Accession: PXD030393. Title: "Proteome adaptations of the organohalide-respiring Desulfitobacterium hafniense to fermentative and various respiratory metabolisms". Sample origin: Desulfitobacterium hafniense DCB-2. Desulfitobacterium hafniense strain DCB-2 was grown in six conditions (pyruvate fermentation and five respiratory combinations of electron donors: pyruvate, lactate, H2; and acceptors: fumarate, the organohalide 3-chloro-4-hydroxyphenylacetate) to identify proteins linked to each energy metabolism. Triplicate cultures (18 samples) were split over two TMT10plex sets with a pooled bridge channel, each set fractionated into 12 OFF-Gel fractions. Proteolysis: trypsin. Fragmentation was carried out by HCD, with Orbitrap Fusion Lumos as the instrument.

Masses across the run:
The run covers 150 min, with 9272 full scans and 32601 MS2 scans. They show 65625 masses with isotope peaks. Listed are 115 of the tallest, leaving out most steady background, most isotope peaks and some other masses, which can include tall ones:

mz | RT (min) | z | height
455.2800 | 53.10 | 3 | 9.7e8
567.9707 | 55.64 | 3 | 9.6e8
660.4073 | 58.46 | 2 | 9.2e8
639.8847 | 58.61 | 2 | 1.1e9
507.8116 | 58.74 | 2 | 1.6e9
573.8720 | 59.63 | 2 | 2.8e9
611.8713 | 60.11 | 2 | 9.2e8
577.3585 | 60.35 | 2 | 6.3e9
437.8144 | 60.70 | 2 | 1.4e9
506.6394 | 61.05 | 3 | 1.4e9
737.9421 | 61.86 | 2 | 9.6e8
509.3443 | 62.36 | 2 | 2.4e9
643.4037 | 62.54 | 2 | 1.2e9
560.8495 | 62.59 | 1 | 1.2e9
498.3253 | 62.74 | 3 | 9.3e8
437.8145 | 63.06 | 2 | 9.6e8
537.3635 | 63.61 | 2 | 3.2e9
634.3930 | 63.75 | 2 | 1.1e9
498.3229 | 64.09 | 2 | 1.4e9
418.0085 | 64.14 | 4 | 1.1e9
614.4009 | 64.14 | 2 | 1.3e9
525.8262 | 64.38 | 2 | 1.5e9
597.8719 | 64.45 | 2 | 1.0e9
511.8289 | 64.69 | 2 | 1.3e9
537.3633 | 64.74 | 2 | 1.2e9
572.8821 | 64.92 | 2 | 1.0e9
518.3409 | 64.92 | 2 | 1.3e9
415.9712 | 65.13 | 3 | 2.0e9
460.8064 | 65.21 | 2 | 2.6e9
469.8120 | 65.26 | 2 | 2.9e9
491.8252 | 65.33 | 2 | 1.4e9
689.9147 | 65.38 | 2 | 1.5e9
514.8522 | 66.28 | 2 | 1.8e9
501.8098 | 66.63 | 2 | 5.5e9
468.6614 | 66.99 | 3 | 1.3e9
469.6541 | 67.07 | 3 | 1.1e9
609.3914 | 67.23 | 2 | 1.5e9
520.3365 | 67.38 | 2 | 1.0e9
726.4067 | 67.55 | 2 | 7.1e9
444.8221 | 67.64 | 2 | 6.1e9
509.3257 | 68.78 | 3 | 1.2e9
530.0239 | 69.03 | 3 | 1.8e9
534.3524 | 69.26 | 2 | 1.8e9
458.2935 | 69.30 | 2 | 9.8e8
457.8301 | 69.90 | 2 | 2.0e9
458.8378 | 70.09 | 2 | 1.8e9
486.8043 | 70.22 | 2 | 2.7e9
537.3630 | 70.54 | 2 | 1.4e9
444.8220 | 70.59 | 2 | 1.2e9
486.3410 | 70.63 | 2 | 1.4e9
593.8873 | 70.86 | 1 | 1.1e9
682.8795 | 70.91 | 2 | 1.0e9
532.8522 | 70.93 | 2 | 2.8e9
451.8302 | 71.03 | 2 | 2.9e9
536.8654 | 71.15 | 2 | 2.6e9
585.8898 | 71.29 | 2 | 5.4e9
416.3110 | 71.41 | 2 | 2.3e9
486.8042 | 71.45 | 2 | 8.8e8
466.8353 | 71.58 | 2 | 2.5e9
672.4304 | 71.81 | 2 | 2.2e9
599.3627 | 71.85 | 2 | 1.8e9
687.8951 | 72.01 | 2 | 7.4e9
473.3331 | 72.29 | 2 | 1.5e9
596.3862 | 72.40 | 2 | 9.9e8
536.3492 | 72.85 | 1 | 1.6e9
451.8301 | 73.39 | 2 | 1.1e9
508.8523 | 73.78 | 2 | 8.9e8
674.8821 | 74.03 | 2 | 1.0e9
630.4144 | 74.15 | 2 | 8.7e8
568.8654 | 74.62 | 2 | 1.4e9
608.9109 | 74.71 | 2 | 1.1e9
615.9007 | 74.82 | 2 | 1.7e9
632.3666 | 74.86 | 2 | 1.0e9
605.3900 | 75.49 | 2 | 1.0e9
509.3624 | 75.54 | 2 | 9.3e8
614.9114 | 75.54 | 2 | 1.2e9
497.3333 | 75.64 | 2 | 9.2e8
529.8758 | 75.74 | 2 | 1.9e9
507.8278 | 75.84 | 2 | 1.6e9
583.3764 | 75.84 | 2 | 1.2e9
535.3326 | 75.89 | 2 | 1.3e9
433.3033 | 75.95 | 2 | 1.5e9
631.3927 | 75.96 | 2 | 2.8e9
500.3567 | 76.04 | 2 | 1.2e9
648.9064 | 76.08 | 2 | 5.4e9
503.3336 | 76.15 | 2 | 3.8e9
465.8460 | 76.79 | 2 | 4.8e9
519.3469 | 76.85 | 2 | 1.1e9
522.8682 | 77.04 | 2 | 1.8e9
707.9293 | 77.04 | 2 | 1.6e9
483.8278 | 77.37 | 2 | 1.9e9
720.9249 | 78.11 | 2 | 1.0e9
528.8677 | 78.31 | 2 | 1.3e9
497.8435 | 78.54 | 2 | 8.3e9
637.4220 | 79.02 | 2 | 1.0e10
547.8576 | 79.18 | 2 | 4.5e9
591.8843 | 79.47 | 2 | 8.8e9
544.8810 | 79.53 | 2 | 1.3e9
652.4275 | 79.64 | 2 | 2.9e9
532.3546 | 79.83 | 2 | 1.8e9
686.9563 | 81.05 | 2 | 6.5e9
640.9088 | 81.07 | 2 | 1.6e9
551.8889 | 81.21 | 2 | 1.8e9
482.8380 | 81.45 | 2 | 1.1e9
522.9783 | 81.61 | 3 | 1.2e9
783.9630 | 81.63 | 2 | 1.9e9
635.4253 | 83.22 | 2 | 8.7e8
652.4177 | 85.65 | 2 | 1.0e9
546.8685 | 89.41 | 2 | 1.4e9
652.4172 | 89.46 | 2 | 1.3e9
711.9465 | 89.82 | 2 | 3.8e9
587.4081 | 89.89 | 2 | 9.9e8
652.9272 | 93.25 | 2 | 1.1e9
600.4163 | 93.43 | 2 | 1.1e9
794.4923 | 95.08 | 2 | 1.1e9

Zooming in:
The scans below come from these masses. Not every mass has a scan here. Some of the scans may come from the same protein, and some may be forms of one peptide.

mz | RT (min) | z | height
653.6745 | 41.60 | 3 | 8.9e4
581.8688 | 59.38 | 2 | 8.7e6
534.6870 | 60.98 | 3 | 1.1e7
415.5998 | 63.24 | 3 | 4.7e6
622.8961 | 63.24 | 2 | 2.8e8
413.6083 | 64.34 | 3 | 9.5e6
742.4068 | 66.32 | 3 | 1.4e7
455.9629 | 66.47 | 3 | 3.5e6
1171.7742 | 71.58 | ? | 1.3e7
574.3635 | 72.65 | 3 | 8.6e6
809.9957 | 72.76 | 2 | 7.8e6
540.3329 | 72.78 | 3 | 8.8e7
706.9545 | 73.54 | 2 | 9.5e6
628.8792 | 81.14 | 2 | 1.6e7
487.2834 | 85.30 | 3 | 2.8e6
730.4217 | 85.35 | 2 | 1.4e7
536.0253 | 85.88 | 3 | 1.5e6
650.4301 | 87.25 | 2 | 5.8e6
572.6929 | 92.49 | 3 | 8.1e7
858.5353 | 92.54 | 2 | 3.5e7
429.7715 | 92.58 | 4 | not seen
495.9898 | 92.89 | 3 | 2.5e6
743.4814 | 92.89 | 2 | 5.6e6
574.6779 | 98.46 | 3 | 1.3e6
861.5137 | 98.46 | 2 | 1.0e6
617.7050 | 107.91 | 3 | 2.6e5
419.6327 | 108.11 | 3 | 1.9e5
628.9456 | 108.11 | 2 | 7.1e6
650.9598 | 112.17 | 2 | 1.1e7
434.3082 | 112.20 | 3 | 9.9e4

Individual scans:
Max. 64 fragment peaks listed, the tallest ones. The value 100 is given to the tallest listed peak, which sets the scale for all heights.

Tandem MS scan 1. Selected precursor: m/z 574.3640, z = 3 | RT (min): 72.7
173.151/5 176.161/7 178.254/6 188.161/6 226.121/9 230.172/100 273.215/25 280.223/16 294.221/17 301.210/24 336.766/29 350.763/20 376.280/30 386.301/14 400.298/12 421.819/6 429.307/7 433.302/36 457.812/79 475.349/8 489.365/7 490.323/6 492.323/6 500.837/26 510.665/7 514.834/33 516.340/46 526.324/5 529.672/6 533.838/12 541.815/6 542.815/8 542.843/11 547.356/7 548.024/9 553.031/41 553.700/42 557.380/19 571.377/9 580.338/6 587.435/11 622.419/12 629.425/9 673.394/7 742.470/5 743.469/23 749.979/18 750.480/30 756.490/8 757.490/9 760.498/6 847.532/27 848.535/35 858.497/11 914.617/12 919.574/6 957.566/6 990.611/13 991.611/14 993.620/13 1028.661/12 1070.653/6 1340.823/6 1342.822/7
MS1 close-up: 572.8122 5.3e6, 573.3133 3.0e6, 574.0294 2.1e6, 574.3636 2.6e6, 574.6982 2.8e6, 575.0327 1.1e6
Possible identities:
* (+229.16)-K(+229.16)IVDNLM(+15.99)GK(+229.16): 99%
Source protein: CO-methylating acetyl-CoA synthase (Dhaf_2797, B8FXA2)
Matched peaks:
- 230.172: tag ion
- 457.812: b4^2+
- 516.340: y3-CH4SO
- 553.031: precursor-CH4SO^3+
- 433.302: y2
- 514.834: b5^2+
- 376.280: y1
- 743.469: y5-CH4SO
- 350.763: b2^2+
- 294.221: b1^2+
- 914.617: b4
- 1028.661: b5
- 400.298: b3^2+
- 587.435: b1
- 858.497: y6-CH4SO
- 629.425: y4-CH4SO
- 571.377: b6^2+
- 580.338: y3
- 1070.653: y8-CH4SO
- 957.566: y7-CH4SO

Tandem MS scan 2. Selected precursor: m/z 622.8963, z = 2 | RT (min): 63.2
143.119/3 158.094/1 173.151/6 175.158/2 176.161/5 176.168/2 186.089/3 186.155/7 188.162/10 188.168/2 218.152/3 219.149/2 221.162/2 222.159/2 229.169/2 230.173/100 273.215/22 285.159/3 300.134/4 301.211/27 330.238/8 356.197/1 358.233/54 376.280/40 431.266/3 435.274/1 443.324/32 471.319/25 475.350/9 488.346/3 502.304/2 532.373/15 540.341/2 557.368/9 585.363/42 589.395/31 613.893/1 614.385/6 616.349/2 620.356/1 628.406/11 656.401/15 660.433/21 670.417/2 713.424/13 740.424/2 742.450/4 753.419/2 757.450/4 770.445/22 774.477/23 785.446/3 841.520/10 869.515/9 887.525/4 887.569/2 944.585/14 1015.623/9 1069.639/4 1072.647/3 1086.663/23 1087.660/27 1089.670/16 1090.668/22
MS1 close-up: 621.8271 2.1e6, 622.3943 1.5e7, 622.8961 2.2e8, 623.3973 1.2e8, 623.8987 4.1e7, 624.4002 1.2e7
Possible identities:
* (+229.16)-AGINAGGVK(+229.16): 99%
Source protein: 4-hydroxy-tetrahydrodipicolinate synthase (dapA, B8FQY8)
Matched peaks:
- 230.173: tag ion
- 358.233: b2
- 585.363: b4
- 376.280: y1
- 443.324: a3
- 589.395: y4
- 301.211: b1
- 471.319: b3
- 774.477: y6
- 770.445: b7
- 273.215: a1
- 660.433: y5
- 656.401: b5
- 532.373: y3
- 944.585: y8
- 713.424: b6
- 628.406: a5
- 841.520: a8
- 869.515: b8
- 557.368: a4
- 475.350: y2
- 330.238: a2
- 614.385: precursor-NH3^2+
- 757.450: y6-NH3
- 300.134: int. NAGG
- 742.450: a7
- 285.159: int. GIN
- 186.089: int. NA
- 887.569: y7
- 753.419: b7-NH3
- 356.197: int. GINA
- 613.893: precursor-H2O^2+
- 158.094: int. NA-CO

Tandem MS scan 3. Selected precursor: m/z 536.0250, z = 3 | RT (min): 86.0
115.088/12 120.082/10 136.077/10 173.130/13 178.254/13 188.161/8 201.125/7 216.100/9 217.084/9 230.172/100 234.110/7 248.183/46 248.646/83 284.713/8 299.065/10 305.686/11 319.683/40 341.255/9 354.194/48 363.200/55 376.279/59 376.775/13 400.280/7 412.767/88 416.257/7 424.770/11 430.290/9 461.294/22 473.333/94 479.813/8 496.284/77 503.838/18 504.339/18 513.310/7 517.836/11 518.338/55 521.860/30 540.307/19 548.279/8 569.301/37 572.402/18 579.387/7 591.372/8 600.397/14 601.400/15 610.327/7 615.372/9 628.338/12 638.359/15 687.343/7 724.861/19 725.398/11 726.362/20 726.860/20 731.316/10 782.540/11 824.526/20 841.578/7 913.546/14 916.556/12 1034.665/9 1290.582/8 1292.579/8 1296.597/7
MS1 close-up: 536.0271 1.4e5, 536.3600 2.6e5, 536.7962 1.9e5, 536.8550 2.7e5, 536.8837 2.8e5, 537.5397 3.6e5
Possible identities:
* (+229.16)-RPIIDPLVPK(+229.16): 99%
Source protein: Molydopterin dinucleotide-binding region (Dhaf_4785, B8FZ28)
Matched peaks:
- 230.172: tag ion
- 473.333: y2
- 412.767: b5^2+
- 376.279: y1
- 461.294: b6^2+
- 824.526: b5
- 572.402: y3
- 517.836: b7^2+
- 782.540: y5
- 1034.665: b7
- 579.387: b3-NH3

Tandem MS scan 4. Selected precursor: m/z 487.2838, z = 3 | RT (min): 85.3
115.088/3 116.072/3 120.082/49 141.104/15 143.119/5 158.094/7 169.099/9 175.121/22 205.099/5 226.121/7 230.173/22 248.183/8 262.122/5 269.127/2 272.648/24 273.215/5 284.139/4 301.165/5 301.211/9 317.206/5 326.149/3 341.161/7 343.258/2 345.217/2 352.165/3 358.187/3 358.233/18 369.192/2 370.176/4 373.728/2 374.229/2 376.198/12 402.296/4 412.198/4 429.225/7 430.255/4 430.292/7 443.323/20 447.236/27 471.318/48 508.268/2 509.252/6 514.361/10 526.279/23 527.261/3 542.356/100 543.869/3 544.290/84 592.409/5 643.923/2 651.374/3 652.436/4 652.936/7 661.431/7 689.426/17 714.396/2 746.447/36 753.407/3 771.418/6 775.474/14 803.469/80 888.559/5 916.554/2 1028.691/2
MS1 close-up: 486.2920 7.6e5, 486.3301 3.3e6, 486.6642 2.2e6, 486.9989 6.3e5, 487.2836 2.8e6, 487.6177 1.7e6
Possible identities: unidentified

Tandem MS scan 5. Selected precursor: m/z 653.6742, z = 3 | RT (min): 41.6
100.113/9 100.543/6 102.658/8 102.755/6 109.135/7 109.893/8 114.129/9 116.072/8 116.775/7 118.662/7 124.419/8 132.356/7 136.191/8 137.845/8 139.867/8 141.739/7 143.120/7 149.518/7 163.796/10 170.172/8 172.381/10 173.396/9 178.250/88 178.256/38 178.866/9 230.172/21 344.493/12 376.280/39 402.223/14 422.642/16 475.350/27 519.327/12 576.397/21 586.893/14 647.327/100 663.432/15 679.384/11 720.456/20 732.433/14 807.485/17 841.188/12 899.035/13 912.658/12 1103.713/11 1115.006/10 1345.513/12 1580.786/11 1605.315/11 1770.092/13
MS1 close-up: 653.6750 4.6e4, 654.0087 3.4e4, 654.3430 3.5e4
Possible identities: unknown

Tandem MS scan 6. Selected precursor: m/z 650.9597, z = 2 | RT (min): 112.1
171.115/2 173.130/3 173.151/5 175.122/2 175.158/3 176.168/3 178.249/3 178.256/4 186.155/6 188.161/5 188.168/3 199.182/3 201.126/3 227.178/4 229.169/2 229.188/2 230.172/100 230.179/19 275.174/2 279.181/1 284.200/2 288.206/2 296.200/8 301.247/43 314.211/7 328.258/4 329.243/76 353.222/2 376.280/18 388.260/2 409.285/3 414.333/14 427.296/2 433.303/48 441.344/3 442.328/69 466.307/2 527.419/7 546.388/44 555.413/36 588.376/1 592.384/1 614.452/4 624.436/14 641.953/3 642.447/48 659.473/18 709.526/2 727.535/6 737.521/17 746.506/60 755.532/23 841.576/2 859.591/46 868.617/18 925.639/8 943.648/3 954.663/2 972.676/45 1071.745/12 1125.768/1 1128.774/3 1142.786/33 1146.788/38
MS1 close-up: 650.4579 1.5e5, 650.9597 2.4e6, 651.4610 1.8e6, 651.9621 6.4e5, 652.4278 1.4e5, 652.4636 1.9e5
Possible identities:
* (+229.16)-VIISILGK(+229.16): 99%
Source protein: UPF0237 protein Dhaf_1126 (Dhaf_1126, B8FZW2)
Matched peaks:
- 230.172: tag ion
- 329.243: b1
- 442.328: b2
- 746.506: y5
- 433.303: y2
- 642.447: b4
- 859.591: y6
- 972.676: y7
- 546.388: y3
- 301.247: a1
- 555.413: b3
- 755.532: b5
- 659.473: y4
- 868.617: b6
- 376.280: y1
- 737.521: b5-H2O
- 624.436: b4-H2O
- 414.333: a2
- 296.200: int. IIS-H2O
- 925.639: b7
- 527.419: a3
- 314.211: int. IIS
- 727.535: a5
- 227.178: int. II
- 614.452: a4
- 173.130: int. IS-CO
- 199.182: int. II-CO
- 201.126: int. IS
- 641.953: precursor-H2O^2+
- 427.296: int. IISI
- 171.115: int. LG
- 284.200: int. ILG
- 954.663: y7-H2O
- 841.576: y6-H2O

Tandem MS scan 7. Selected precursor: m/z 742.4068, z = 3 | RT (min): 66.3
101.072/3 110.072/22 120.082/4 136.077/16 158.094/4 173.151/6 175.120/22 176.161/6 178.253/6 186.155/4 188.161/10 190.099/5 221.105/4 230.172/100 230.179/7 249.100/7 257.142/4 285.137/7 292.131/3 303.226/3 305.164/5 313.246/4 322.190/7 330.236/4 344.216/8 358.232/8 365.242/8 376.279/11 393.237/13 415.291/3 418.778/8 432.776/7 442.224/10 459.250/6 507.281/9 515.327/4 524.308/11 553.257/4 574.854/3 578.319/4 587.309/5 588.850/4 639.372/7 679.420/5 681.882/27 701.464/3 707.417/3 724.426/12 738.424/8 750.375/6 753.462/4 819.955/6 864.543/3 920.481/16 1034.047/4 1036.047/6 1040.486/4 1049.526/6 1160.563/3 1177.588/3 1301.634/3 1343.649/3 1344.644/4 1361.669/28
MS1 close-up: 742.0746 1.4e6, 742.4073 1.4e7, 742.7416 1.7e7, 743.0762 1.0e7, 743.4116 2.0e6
Possible identities:
* (+229.16)-YNK(+229.16)PSQEGLYQHFR: 99%
Source protein: 4-hydroxy-tetrahydrodipicolinate synthase (dapA, B8FQY8)
Matched peaks:
- 230.172: tag ion
- 1361.669: y11
- 681.882: b8^2+
- 175.120: y1
- 110.072: imm(H)
- 920.481: y7
- 136.077: imm(Y)
- 393.237: b1
- 442.224: y3-NH3
- 507.281: b2
- 738.424: b9^2+
- 365.242: a1
- 432.776: b3^2+
- 285.137: int. HF
- 322.190: y2
- 459.250: y3
- 1049.526: y8
- 819.955: b10^2+
- 750.375: y5
- 587.309: y4
- 305.164: y2-NH3
- 1344.644: y11-NH3
- 257.142: int. HF-CO
- 120.082: imm(F)
- 588.850: b6^2+
- 158.094: y1-NH3
- 864.543: b3
- 101.072: imm(Q)
- 292.131: int. YQ
- 1160.563: y9-NH3
- 1177.588: y9
- 1343.649: y11-H2O

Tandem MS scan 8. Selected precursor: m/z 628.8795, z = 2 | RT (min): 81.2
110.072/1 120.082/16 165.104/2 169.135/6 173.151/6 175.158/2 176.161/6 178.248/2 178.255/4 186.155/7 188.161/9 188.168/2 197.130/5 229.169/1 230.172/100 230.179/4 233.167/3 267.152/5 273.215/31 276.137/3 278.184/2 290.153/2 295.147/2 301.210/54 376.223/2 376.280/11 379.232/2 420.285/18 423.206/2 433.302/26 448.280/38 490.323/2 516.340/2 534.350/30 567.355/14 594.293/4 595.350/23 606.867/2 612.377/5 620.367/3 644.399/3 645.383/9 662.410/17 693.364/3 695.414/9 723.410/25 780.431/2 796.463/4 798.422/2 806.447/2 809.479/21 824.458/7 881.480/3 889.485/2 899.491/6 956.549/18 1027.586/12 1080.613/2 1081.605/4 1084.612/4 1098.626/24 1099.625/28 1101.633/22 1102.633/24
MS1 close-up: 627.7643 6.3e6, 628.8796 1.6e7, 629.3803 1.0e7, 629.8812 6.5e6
Possible identities:
* (+229.16)-AFFQTGK(+229.16): 99%
Source protein: Aldehyde dehydrogenase (Dhaf_2181, B8FSK4)
Matched peaks:
- 230.172: tag ion
- 301.210: b1
- 448.280: b2
- 273.215: a1
- 534.350: y3
- 433.302: y2
- 723.410: b4
- 595.350: b3
- 809.479: y5
- 420.285: a2
- 956.549: y6
- 662.410: y4
- 120.082: imm(F)
- 567.355: a3
- 376.280: y1
- 695.414: a4
- 645.383: y4-NH3
- 824.458: b5
- 267.152: int. FF-CO
- 796.463: a5
- 881.480: b6
- 276.137: int. FQ
- 644.399: y4-H2O
- 620.367: precursor-NH3^2+
- 516.340: y3-H2O
- 806.447: b5-H2O
- 295.147: int. FF
- 423.206: int. FFQ

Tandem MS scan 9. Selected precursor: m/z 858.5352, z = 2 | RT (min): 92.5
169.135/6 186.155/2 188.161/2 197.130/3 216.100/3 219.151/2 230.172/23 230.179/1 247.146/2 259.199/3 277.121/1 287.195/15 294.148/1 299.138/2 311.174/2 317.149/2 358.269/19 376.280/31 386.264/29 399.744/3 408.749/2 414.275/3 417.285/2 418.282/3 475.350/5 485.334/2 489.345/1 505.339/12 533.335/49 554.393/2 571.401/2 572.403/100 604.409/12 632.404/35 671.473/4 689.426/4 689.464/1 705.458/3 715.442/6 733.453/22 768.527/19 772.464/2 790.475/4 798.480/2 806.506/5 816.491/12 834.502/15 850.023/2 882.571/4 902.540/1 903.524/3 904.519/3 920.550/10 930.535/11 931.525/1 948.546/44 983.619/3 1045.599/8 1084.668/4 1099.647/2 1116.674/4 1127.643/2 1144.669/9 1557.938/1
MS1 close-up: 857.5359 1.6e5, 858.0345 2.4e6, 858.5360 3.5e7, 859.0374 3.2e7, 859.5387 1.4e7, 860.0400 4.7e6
Possible identities:
* (+229.16)-GVFVTTNPVPVK(+229.16): 99%
Source protein: 4-hydroxy-tetrahydrodipicolinate synthase (dapA, B8FQY8)
Matched peaks:
- 572.403: y3
- 533.335: b3
- 948.546: b7
- 632.404: b4
- 376.280: y1
- 386.264: b2
- 230.172: tag ion
- 733.453: b5
- 358.269: a2
- 768.527: y5
- 287.195: b1
- 834.502: b6
- 505.339: a3
- 604.409: a4
- 816.491: b6-H2O
- 930.535: b7-H2O
- 920.550: a7
- 1144.669: b9
- 1045.599: b8
- 715.442: y11^2+
- 169.135: int. PV-CO
- 475.350: y2
- 806.506: a6
- 671.473: y4
- 1084.668: y8
- 1116.674: a9
- 882.571: y6
- 705.458: a5
- 259.199: a1
- 216.100: int. TN
- 983.619: y7
- 197.130: int. PV
- 554.393: y3-H2O
- 247.146: int. VF
- 311.174: int. NPV
- 850.023: precursor-NH3^2+
- 317.149: int. TTN
- 299.138: int. TTN-H2O
- 1127.643: b9-NH3
- 219.151: int. VF-CO
- 931.525: b7-NH3

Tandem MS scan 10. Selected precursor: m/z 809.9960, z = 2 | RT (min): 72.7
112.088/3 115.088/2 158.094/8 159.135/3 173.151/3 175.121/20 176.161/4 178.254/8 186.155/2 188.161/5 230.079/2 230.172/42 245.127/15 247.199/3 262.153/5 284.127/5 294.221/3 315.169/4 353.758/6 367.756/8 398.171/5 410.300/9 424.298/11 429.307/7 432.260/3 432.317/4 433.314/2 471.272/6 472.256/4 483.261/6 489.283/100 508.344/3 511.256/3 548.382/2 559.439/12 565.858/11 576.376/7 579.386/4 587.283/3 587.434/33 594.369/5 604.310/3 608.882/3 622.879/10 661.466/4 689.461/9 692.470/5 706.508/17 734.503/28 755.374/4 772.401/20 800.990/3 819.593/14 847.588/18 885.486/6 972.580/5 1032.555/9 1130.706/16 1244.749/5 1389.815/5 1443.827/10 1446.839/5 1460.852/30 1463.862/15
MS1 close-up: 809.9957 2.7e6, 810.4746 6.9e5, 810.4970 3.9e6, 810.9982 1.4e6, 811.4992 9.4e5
Possible identities:
* (+229.16)-K(+229.16)FIPADGGISR: 99%
Source protein: CO-methylating acetyl-CoA synthase (Dhaf_2797, B8FXA2)
Matched peaks:
- 489.283: y5
- 230.172: tag ion
- 587.434: b1
- 734.503: b2
- 772.401: y8
- 175.121: y1
- 847.588: b3
- 706.508: a2
- 1130.706: b6
- 245.127: y2-NH3
- 819.593: a3
- 559.439: a1
- 565.858: b6^2+
- 622.879: b8^2+
- 1032.555: y10
- 158.094: y1-NH3
- 885.486: y9
- 471.272: y5-H2O
- 1244.749: b8
- 284.127: int. PAD
- 398.171: int. PADGG
- 594.369: b7^2+
- 262.153: y2
- 315.169: int. GGIS
- 755.374: y8-NH3
- 472.256: y5-NH3
- 511.256: int. PADGGI
- 800.990: precursor-H2O^2+
- 604.310: y6
- 112.088: imm(R-NH3)
- 587.283: y6-NH3
- 508.344: b5^2+
- 432.260: y4
- 230.079: int. DGG

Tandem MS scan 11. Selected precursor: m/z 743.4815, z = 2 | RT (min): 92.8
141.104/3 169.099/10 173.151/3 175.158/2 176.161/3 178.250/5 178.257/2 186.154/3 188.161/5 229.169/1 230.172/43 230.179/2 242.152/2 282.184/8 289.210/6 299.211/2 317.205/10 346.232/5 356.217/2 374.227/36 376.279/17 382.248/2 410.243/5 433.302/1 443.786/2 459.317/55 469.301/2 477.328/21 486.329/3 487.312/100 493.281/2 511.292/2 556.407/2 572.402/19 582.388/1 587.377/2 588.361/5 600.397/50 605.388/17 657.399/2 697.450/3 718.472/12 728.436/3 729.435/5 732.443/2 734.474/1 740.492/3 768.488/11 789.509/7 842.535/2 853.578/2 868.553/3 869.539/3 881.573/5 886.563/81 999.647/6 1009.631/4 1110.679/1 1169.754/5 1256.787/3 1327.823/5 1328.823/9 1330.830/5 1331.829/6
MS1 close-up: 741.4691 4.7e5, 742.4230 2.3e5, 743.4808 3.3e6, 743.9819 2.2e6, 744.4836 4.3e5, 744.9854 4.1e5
Possible identities:
* (+229.16)-SGLIPALQTK(+229.16): 99%
Source protein: Extracellular solute-binding protein family 3 (Dhaf_3796, B8FRQ2)
Matched peaks:
- 487.312: b3
- 886.563: y6
- 459.317: a3
- 600.397: b4
- 230.172: tag ion
- 374.227: b2
- 477.328: y2
- 572.402: a4
- 376.279: y1
- 605.388: y3
- 718.472: y4
- 768.488: b6
- 169.099: int. PA
- 317.205: b1
- 282.184: int. IPA
- 789.509: y5
- 999.647: y7
- 289.210: a1
- 410.243: int. PALQ
- 588.361: y3-NH3
- 1169.754: y9
- 346.232: a2
- 881.573: b7
- 1009.631: b8
- 868.553: y6-H2O
- 141.104: int. PA-CO
- 869.539: y6-NH3
- 740.492: a6
- 697.450: b5
- 853.578: a7
- 587.377: y3-H2O
- 511.292: int. PALQT
- 443.786: y6^2+
- 356.217: b2-H2O
- 242.152: int. LQ
- 469.301: b3-H2O
- 734.474: precursor-H2O^2+
- 1110.679: b9
- 582.388: b4-H2O

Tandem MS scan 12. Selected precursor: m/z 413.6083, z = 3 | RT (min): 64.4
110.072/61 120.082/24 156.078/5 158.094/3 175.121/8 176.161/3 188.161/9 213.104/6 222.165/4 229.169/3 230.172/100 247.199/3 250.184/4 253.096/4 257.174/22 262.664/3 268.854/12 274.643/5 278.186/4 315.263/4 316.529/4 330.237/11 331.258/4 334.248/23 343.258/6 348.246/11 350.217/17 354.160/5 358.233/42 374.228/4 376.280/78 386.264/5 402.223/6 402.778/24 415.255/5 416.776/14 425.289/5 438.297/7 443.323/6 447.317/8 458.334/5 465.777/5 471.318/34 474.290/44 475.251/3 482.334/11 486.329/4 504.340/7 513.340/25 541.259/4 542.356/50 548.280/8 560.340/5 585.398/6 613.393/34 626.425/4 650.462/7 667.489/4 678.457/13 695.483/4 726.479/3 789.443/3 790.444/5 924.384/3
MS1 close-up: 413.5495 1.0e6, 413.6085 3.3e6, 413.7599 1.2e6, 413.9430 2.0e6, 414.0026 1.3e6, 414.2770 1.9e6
Possible identities:
* (+229.16)-QIAALHK(+229.16): 99%
Source protein: histidine kinase (Dhaf_0197, B8FZI2)
Matched peaks:
- 230.172: tag ion
- 376.280: y1
- 110.072: imm(H)
- 542.356: b3
- 358.233: b1
- 471.318: b2
- 613.393: b4
- 513.340: y2
- 257.174: y2^2+
- 330.237: a1
- 443.323: a2
- 585.398: a4
- 626.425: y3
- 726.479: b5

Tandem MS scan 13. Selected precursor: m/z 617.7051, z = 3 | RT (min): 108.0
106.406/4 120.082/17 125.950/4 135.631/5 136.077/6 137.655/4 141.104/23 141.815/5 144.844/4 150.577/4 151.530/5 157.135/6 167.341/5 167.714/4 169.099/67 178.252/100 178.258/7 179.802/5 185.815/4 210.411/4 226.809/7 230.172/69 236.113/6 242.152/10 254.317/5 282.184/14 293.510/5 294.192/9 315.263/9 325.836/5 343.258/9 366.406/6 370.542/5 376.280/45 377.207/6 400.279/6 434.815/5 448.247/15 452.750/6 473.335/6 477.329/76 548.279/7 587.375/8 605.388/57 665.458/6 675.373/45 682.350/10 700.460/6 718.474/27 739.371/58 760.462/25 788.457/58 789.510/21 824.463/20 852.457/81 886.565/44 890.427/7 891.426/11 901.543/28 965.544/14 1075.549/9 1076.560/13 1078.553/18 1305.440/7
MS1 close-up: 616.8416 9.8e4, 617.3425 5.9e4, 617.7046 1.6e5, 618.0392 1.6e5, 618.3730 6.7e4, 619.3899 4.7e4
Against scan 11, the neutral mass is about 365.15 Da heavier. Shared peaks include that scan's y1, y2, y3, y4, y5 and y6. Moved by the same mass: scan 11's b1 to 682.350 (b4 here), b2 to 739.371 (b5 here), b3 to 852.457 (b6 here), b4 to 965.544 (b7 here).
Possible identities:
* (+229.16)-M(+15.99)AFSGLIPALQTK(+229.16): 99%
Source protein: Extracellular solute-binding protein family 3 (Dhaf_3796, B8FRQ2)
Matched peaks:
- 852.457: b6
- 477.329: y2
- 230.172: tag ion
- 169.099: int. PA
- 788.457: b6-CH4SO
- 739.371: b5
- 605.388: y3
- 376.280: y1
- 675.373: b5-CH4SO
- 886.565: y6
- 901.543: b7-CH4SO
- 718.474: y4
- 141.104: int. PA-CO
- 789.510: y5
- 824.463: a6
- 120.082: imm(F)
- 448.247: b2
- 965.544: b7
- 282.184: int. IPA
- 242.152: int. LQ
- 682.350: b4
- 294.192: y3-H2O^2+
- 587.375: y3-H2O
- 700.460: y4-H2O
- 377.207: b1

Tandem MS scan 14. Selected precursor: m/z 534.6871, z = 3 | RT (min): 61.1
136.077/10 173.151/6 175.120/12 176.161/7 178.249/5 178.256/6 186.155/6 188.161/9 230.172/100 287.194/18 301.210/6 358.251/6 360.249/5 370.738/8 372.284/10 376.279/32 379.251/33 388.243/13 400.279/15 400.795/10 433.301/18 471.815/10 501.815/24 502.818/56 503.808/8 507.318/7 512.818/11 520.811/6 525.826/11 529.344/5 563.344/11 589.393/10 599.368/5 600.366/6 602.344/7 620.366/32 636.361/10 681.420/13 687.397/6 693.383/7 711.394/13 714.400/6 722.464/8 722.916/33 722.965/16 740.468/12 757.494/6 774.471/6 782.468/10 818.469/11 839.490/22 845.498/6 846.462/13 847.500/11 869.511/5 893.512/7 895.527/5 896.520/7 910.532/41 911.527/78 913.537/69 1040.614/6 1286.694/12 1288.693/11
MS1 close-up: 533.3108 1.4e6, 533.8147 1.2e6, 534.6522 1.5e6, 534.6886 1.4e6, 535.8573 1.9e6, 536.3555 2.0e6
Against scan 2, this peptide measures about 357.26 Da heavier. The peaks in common include scan 2's y1, y4 and y6.
Possible identities:
* (+229.16)-K(+229.16)AGINAGGVK(+229.16): 90%
Source protein: 4-hydroxy-tetrahydrodipicolinate synthase (dapA, B8FQY8)
Matched peaks:
- 230.172: tag ion
- 376.279: y1
- 471.815: b5^2+
- 589.393: y4
- 358.251: b3^2+
- 774.471: y6

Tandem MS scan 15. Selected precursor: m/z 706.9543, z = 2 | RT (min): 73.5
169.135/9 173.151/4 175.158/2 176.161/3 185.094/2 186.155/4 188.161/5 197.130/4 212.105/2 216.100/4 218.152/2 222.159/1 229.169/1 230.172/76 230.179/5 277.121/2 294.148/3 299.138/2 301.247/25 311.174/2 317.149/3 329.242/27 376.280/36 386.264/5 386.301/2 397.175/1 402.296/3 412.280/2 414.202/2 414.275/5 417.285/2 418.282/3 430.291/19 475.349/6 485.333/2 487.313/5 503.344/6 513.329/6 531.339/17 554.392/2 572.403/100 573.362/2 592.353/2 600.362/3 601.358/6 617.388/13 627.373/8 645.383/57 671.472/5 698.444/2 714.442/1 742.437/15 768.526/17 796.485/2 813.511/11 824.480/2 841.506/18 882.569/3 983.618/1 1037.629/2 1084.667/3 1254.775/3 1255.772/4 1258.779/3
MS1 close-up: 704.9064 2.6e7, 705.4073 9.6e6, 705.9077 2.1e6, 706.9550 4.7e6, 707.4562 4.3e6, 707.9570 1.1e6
Compared with scan 9, this peptide measures about 303.16 Da lighter. Recurring here: that scan's y1, y2, y3, y4, y5, y6, y7 and y8. Shifted by that mass: that scan's b4 to 329.242 (b1 here), b5 to 430.291 (b2 here), b6 to 531.339 (b3 here), b7 to 645.383 (b4 here), b8 to 742.437 (b5 here).
Possible identities:
* (+229.16)-VTTNPVPVK(+229.16): 99%
Source protein: 4-hydroxy-tetrahydrodipicolinate synthase (dapA, B8FQY8)
Matched peaks:
- 572.403: y3
- 230.172: tag ion
- 645.383: b4
- 376.280: y1
- 329.242: b1
- 301.247: a1
- 430.291: b2
- 841.506: b6
- 531.339: b3
- 768.526: y5
- 742.437: b5
- 617.388: a4
- 813.511: a6
- 169.135: int. PV-CO
- 627.373: b4-H2O
- 475.349: y2
- 513.329: b3-H2O
- 503.344: a3
- 671.472: y4
- 197.130: int. PV
- 216.100: int. TN
- 1084.667: y8
- 402.296: a2
- 882.569: y6
- 317.149: int. TTN
- 412.280: b2-H2O
- 311.174: int. NPV
- 698.444: precursor-NH3^2+
- 414.202: int. TTNP
- 299.138: int. TTN-H2O
- 1037.629: b8
- 554.392: y3-H2O
- 212.105: int. NP
- 824.480: b6-NH3
- 714.442: a5
- 983.618: y7

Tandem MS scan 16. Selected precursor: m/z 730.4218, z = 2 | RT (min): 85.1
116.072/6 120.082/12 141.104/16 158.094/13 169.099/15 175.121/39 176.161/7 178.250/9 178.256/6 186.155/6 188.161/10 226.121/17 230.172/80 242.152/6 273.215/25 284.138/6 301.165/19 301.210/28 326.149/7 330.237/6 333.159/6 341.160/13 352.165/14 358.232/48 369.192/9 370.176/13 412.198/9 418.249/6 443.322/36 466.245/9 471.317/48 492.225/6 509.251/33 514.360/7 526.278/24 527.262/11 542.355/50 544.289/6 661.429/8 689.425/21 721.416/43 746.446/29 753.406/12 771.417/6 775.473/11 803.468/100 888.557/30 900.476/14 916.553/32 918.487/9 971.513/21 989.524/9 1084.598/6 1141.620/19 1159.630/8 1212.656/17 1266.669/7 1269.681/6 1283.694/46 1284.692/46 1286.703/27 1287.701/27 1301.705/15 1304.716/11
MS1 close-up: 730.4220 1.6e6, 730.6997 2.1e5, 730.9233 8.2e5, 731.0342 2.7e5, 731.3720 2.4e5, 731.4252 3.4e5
Possible identities:
* (+229.16)-AGLAFGGIP(+15.99)AGQR: 70%
Source protein: CO-methylating acetyl-CoA synthase (Dhaf_2797, B8FXA2), if the peptide is right
Matched peaks:
- 803.468: b7
- 230.172: tag ion
- 542.355: b4
- 358.232: b2
- 471.317: b3
- 721.416: precursor-H2O^2+
- 175.121: y1
- 443.322: a3
- 916.553: b8
- 888.557: a8
- 746.446: b6
- 301.210: b1
- 273.215: a1
- 689.425: b5
- 370.176: int. P(+15.99)AGQ
- 158.094: y1-NH3
- 120.082: imm(F)
- 775.473: a7
- 527.262: y5-NH3
- 989.524: y10
- 918.487: y9
- 1159.630: y12
- 661.429: a5
- 514.360: a4
- 330.237: a2
- 242.152: int. GLA
- 544.289: y5
- 333.159: int. AFGG
- 771.417: y8

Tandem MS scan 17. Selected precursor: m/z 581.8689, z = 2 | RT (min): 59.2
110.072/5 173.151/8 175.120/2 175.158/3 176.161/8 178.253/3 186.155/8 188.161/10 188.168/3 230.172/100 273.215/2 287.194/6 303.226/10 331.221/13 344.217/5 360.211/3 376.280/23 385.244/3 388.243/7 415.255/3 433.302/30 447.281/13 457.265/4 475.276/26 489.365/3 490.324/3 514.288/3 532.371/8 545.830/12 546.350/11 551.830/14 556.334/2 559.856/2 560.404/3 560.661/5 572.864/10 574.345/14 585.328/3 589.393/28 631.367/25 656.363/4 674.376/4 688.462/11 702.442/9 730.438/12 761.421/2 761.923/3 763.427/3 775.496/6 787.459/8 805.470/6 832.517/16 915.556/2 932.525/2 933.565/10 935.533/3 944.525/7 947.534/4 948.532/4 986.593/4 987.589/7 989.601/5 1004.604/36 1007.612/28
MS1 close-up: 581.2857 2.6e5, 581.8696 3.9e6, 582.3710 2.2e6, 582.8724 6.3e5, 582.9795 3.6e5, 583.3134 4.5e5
Possible identities:
* (+229.16)-TGSVGVGK(+229.16): 99%
Source protein: Aldehyde dehydrogenase (Dhaf_2181, B8FSK4)
Matched peaks:
- 230.172: tag ion
- 433.302: y2
- 589.393: y4
- 475.276: b3
- 631.367: b5
- 376.280: y1
- 832.517: y7
- 574.345: b4
- 331.221: b1
- 447.281: a3
- 730.438: b6
- 546.350: a4
- 688.462: y5
- 303.226: a1
- 572.864: precursor-H2O^2+
- 702.442: a6
- 787.459: b7
- 532.371: y3
- 388.243: b2
- 775.496: y6
- 457.265: b3-H2O
- 556.334: b4-H2O

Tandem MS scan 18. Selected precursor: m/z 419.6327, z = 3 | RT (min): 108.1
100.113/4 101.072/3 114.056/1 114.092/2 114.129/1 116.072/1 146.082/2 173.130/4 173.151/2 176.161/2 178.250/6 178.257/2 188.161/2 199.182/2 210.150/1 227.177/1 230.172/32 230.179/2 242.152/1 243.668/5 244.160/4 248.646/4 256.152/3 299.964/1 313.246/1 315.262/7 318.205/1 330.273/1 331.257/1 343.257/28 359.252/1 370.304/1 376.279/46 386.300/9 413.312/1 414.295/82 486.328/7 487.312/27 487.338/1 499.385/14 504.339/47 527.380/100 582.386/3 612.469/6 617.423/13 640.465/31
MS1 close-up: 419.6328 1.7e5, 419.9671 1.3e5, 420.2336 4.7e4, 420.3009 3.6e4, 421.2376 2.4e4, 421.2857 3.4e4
Possible identities:
* (+229.16)-LALLLQK(+229.16): 98%
Source protein: Diguanylate cyclase (Dhaf_3467, B8FQ24)
Matched peaks:
- 527.380: b3
- 414.295: b2
- 504.339: y2
- 376.279: y1
- 230.172: tag ion
- 640.465: b4
- 343.257: b1
- 487.312: y2-NH3
- 499.385: a3
- 617.423: y3
- 386.300: a2
- 486.328: y2-H2O
- 315.262: a1
- 612.469: a4
- 244.160: y2-NH3^2+
- 101.072: imm(Q)
- 199.182: int. LL-CO
- 227.177: int. LL
- 242.152: int. LQ
- 359.252: y1-NH3

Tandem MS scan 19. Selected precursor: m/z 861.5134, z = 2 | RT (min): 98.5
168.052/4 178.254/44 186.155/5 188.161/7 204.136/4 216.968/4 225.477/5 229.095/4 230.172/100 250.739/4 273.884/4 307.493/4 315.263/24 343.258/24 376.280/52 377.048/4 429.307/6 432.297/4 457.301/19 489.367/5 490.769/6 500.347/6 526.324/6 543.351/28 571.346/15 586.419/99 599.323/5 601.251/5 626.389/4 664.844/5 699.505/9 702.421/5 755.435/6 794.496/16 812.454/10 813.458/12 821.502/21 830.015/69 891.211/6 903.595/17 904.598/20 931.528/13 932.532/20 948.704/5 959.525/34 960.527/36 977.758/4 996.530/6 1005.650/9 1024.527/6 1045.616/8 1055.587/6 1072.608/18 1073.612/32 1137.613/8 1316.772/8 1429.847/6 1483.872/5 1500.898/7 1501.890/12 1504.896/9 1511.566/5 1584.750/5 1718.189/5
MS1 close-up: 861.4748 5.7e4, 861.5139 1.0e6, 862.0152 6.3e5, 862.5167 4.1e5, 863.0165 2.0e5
Possible identities:
* (+229.16)-INNM(+15.99)TGFLPIK(+229.16): 95%
Source protein: histidine kinase (Dhaf_0197, B8FZI2)
Matched peaks:
- 230.172: tag ion
- 586.419: y3
- 376.280: y1
- 960.527: b7-CH4SO M+1
- 959.525: b7-CH4SO
- 543.351: a3
- 315.263: a1
- 343.258: b1
- 904.598: y6 M+1
- 457.301: b2
- 1072.608: b8-CH4SO
- 903.595: y6
- 571.346: b3
- 812.454: b6-CH4SO
- 699.505: y4
- 755.435: b5-CH4SO
- 429.307: a2
- 489.367: y2

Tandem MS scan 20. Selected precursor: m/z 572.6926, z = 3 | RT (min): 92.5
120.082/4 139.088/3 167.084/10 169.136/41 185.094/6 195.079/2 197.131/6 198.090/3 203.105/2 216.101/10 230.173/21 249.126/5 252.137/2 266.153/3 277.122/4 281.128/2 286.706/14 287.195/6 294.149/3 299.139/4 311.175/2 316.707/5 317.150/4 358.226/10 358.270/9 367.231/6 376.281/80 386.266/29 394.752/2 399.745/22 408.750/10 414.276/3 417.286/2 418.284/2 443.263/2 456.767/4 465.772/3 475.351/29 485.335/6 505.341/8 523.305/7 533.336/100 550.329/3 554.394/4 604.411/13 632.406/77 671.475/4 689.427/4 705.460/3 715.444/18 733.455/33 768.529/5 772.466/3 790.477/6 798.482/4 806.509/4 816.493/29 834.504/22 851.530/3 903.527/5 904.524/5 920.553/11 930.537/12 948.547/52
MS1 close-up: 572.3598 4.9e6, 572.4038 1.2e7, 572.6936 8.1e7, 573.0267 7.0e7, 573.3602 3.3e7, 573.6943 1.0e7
The same neutral mass as scan 9, in a different charge state and at about the same time. Shared peaks include that scan's b5, b6, b7, y1, y2, y4, y5 and y11^2+.
Possible identities:
* (+229.16)-GVFVTTNPVPVK(+229.16): 99%
Source protein: 4-hydroxy-tetrahydrodipicolinate synthase (dapA, B8FQY8)
Matched peaks:
- 533.336: b3
- 376.281: y1
- 632.406: b4
- 948.547: b7
- 169.136: int. PV-CO
- 733.455: b5
- 816.493: b6-H2O
- 386.266: b2
- 475.351: y2
- 834.504: b6
- 230.173: tag ion
- 715.444: y11^2+
- 286.706: y3^2+
- 604.411: a4
- 930.537: b7-H2O
- 920.553: a7
- 216.101: int. TN
- 358.270: a2
- 505.341: a3
- 197.131: int. PV
- 185.094: int. TT-H2O
- 287.195: b1
- 768.529: y5
- 671.475: y4
- 299.139: int. TTN-H2O
- 317.150: int. TTN
- 120.082: imm(F)
- 806.509: a6
- 554.394: y3-H2O
- 198.090: int. TN-H2O
- 705.460: a5
- 203.105: int. TT
- 311.175: int. NPV

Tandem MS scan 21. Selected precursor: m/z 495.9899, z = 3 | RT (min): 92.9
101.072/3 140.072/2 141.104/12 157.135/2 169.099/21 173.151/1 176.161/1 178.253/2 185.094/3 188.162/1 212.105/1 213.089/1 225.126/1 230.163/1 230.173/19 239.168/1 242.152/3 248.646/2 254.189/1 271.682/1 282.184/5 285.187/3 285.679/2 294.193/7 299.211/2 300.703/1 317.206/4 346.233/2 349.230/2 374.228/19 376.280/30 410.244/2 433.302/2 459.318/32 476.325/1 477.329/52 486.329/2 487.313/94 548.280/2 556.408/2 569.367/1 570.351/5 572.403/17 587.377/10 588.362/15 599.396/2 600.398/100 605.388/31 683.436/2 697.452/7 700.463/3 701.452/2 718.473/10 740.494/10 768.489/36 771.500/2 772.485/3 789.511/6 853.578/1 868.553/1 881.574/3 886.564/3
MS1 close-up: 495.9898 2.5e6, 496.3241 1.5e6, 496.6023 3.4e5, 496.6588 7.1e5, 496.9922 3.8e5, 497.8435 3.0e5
The same neutral mass as scan 11, at another charge and at about the same time. The peaks in common include scan 11's b6, b7, y1, y2, y3, y4, y5 and y6.
Possible identities:
* (+229.16)-SGLIPALQTK(+229.16): 99%
Source protein: Extracellular solute-binding protein family 3 (Dhaf_3796, B8FRQ2)
Matched peaks:
- 600.398: b4
- 487.313: b3
- 477.329: y2
- 768.489: b6
- 459.318: a3
- 605.388: y3
- 376.280: y1
- 169.099: int. PA
- 230.173: tag ion
- 374.228: b2
- 572.403: a4
- 588.362: y3-NH3
- 141.104: int. PA-CO
- 718.473: y4
- 587.377: y3-H2O
- 740.494: a6
- 294.193: y3-H2O^2+
- 697.452: b5
- 789.511: y5
- 282.184: int. IPA
- 317.206: b1
- 700.463: y4-H2O
- 242.152: int. LQ
- 101.072: imm(Q)
- 881.574: b7
- 886.564: y6
- 772.485: y5-NH3
- 771.500: y5-H2O
- 701.452: y4-NH3
- 410.244: int. PALQ
- 346.233: a2
- 868.553: y6-H2O
- 853.578: a7
- 239.168: y2^2+
- 230.163: y2-H2O^2+

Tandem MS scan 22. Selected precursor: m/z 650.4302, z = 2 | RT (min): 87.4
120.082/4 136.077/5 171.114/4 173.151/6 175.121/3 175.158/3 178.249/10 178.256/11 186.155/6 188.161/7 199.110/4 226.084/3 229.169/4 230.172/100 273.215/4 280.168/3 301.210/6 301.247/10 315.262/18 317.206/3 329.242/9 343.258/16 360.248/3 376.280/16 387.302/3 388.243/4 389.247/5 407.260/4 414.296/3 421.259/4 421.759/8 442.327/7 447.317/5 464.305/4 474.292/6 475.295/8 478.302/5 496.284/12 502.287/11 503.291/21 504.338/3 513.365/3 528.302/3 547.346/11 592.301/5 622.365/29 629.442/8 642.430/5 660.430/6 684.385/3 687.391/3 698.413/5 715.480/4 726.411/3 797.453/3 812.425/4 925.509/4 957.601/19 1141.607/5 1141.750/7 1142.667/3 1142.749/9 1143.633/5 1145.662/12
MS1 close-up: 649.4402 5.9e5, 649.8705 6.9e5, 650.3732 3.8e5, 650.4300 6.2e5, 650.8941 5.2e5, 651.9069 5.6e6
Possible identities:
* (+229.16)-LPTVIGNK(+229.16): 45%
Source protein: histidine kinase (Dhaf_0197, B8FZI2), if the peptide is right
Matched peaks:
- 230.172: tag ion
- 957.601: y7
- 315.262: a1
- 343.258: b1
- 376.280: y1
- 547.346: y3
- 660.430: y4
- 513.365: a3

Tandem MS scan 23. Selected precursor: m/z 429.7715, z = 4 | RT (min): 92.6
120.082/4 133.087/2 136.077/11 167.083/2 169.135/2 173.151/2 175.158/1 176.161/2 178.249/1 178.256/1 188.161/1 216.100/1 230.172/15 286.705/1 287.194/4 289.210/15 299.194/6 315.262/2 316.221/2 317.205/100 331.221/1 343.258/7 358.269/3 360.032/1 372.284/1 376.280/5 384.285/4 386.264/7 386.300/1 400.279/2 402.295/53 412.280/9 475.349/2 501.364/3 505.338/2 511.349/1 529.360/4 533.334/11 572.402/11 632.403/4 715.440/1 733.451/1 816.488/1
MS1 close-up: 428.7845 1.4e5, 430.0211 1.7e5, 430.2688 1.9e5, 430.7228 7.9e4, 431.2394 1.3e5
Same neutral mass as scan 20, in a different charge state and at about the same time. Recurring here: scan 20's b2, b3, b4, b5, y1, y2, y3^2+ and y11^2+.
Possible identities:
* (+229.16)-GVFVTTNPVPVK(+229.16): 99%
Source protein: 4-hydroxy-tetrahydrodipicolinate synthase (dapA, B8FQY8)
Matched peaks:
- 230.172: tag ion
- 533.334: b3
- 572.402: y3
- 386.264: b2
- 376.280: y1
- 287.194: b1
- 632.403: b4
- 120.082: imm(F)
- 358.269: a2
- 475.349: y2
- 505.338: a3
- 733.451: b5
- 816.488: b6-H2O
- 715.440: y11^2+
- 286.705: y3^2+

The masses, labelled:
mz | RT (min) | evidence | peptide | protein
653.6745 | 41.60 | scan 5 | unknown | -
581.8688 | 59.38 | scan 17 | (+229.16)-TGSVGVGK(+229.16) | Aldehyde dehydrogenase (B8FSK4)
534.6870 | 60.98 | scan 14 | (+229.16)-K(+229.16)AGINAGGVK(+229.16) | dapA
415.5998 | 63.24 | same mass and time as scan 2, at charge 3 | (+229.16)-AGINAGGVK(+229.16) | dapA
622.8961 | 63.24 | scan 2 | (+229.16)-AGINAGGVK(+229.16) | dapA
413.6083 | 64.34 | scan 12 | (+229.16)-QIAALHK(+229.16) | histidine kinase (B8FZI2)
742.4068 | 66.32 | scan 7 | (+229.16)-YNK(+229.16)PSQEGLYQHFR | dapA
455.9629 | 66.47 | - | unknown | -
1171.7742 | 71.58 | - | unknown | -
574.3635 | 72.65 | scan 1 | (+229.16)-K(+229.16)IVDNLM(+15.99)GK(+229.16) | CO-methylating acetyl-CoA synthase (B8FXA2)
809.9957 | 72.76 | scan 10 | (+229.16)-K(+229.16)FIPADGGISR | CO-methylating acetyl-CoA synthase (B8FXA2)
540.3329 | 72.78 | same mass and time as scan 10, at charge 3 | (+229.16)-K(+229.16)FIPADGGISR | CO-methylating acetyl-CoA synthase (B8FXA2)
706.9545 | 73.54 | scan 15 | (+229.16)-VTTNPVPVK(+229.16) | dapA
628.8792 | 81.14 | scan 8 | (+229.16)-AFFQTGK(+229.16) | Aldehyde dehydrogenase (B8FSK4)
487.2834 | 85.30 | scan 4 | unknown | -
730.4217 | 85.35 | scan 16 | (+229.16)-AGLAFGGIP(+15.99)AGQR (uncertain) | CO-methylating acetyl-CoA synthase (B8FXA2), if the peptide is right
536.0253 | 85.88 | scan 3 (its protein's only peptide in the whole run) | (+229.16)-RPIIDPLVPK(+229.16) | Molydopterin dinucleotide-binding region (B8FZ28) (rests on one peptide)
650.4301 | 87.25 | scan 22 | (+229.16)-LPTVIGNK(+229.16) (only a guess) | histidine kinase (B8FZI2), if the peptide is right
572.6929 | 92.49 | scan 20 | (+229.16)-GVFVTTNPVPVK(+229.16) | dapA
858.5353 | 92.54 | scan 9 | (+229.16)-GVFVTTNPVPVK(+229.16) | dapA
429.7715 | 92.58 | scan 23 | (+229.16)-GVFVTTNPVPVK(+229.16) | dapA
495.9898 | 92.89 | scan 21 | (+229.16)-SGLIPALQTK(+229.16) | Extracellular solute-binding protein family 3 (B8FRQ2)
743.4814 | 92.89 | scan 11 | (+229.16)-SGLIPALQTK(+229.16) | Extracellular solute-binding protein family 3 (B8FRQ2)
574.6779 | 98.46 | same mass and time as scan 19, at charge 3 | (+229.16)-INNM(+15.99)TGFLPIK(+229.16) | histidine kinase (B8FZI2)
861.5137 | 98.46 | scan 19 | (+229.16)-INNM(+15.99)TGFLPIK(+229.16) | histidine kinase (B8FZI2)
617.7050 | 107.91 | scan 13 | (+229.16)-M(+15.99)AFSGLIPALQTK(+229.16) | Extracellular solute-binding protein family 3 (B8FRQ2)
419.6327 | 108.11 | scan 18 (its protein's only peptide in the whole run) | (+229.16)-LALLLQK(+229.16) | Diguanylate cyclase (B8FQ24) (rests on one peptide)
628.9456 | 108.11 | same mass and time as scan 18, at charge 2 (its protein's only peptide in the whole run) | (+229.16)-LALLLQK(+229.16) | Diguanylate cyclase (B8FQ24) (rests on one peptide)
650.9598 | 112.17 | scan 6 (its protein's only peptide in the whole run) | (+229.16)-VIISILGK(+229.16) | UPF0237 protein Dhaf_1126 (B8FZW2) (rests on one peptide)
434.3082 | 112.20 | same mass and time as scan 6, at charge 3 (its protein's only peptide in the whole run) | (+229.16)-VIISILGK(+229.16) | UPF0237 protein Dhaf_1126 (B8FZW2) (rests on one peptide)

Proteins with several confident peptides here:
- Scans 1 and 10: 2 peptides of CO-methylating acetyl-CoA synthase (Dhaf_2797, B8FXA2). These scans cover residues 168-176 and 653-663 of its 726 residues. Scan 16 may belong here too.
- Scans 2, 7, 9, 14, 15, 20 and 23: 5 peptides of 4-hydroxy-tetrahydrodipicolinate synthase (dapA, B8FQY8). These scans cover residues 108-121, 243-254 and 259-268 of its 291 residues.
- Scans 8 and 17: 2 peptides of Aldehyde dehydrogenase (Dhaf_2181, B8FSK4). These scans cover residues 13-19 and 187-194 of its 456 residues.
- Scans 11, 13 and 21: 2 peptides of Extracellular solute-binding protein family 3 (Dhaf_3796, B8FRQ2). These scans cover residues 89-101 of its 281 residues.
- Scans 12 and 19: 2 peptides of histidine kinase (Dhaf_0197, B8FZI2). These scans cover residues 22-39 of its 436 residues. Scan 22 may belong here too.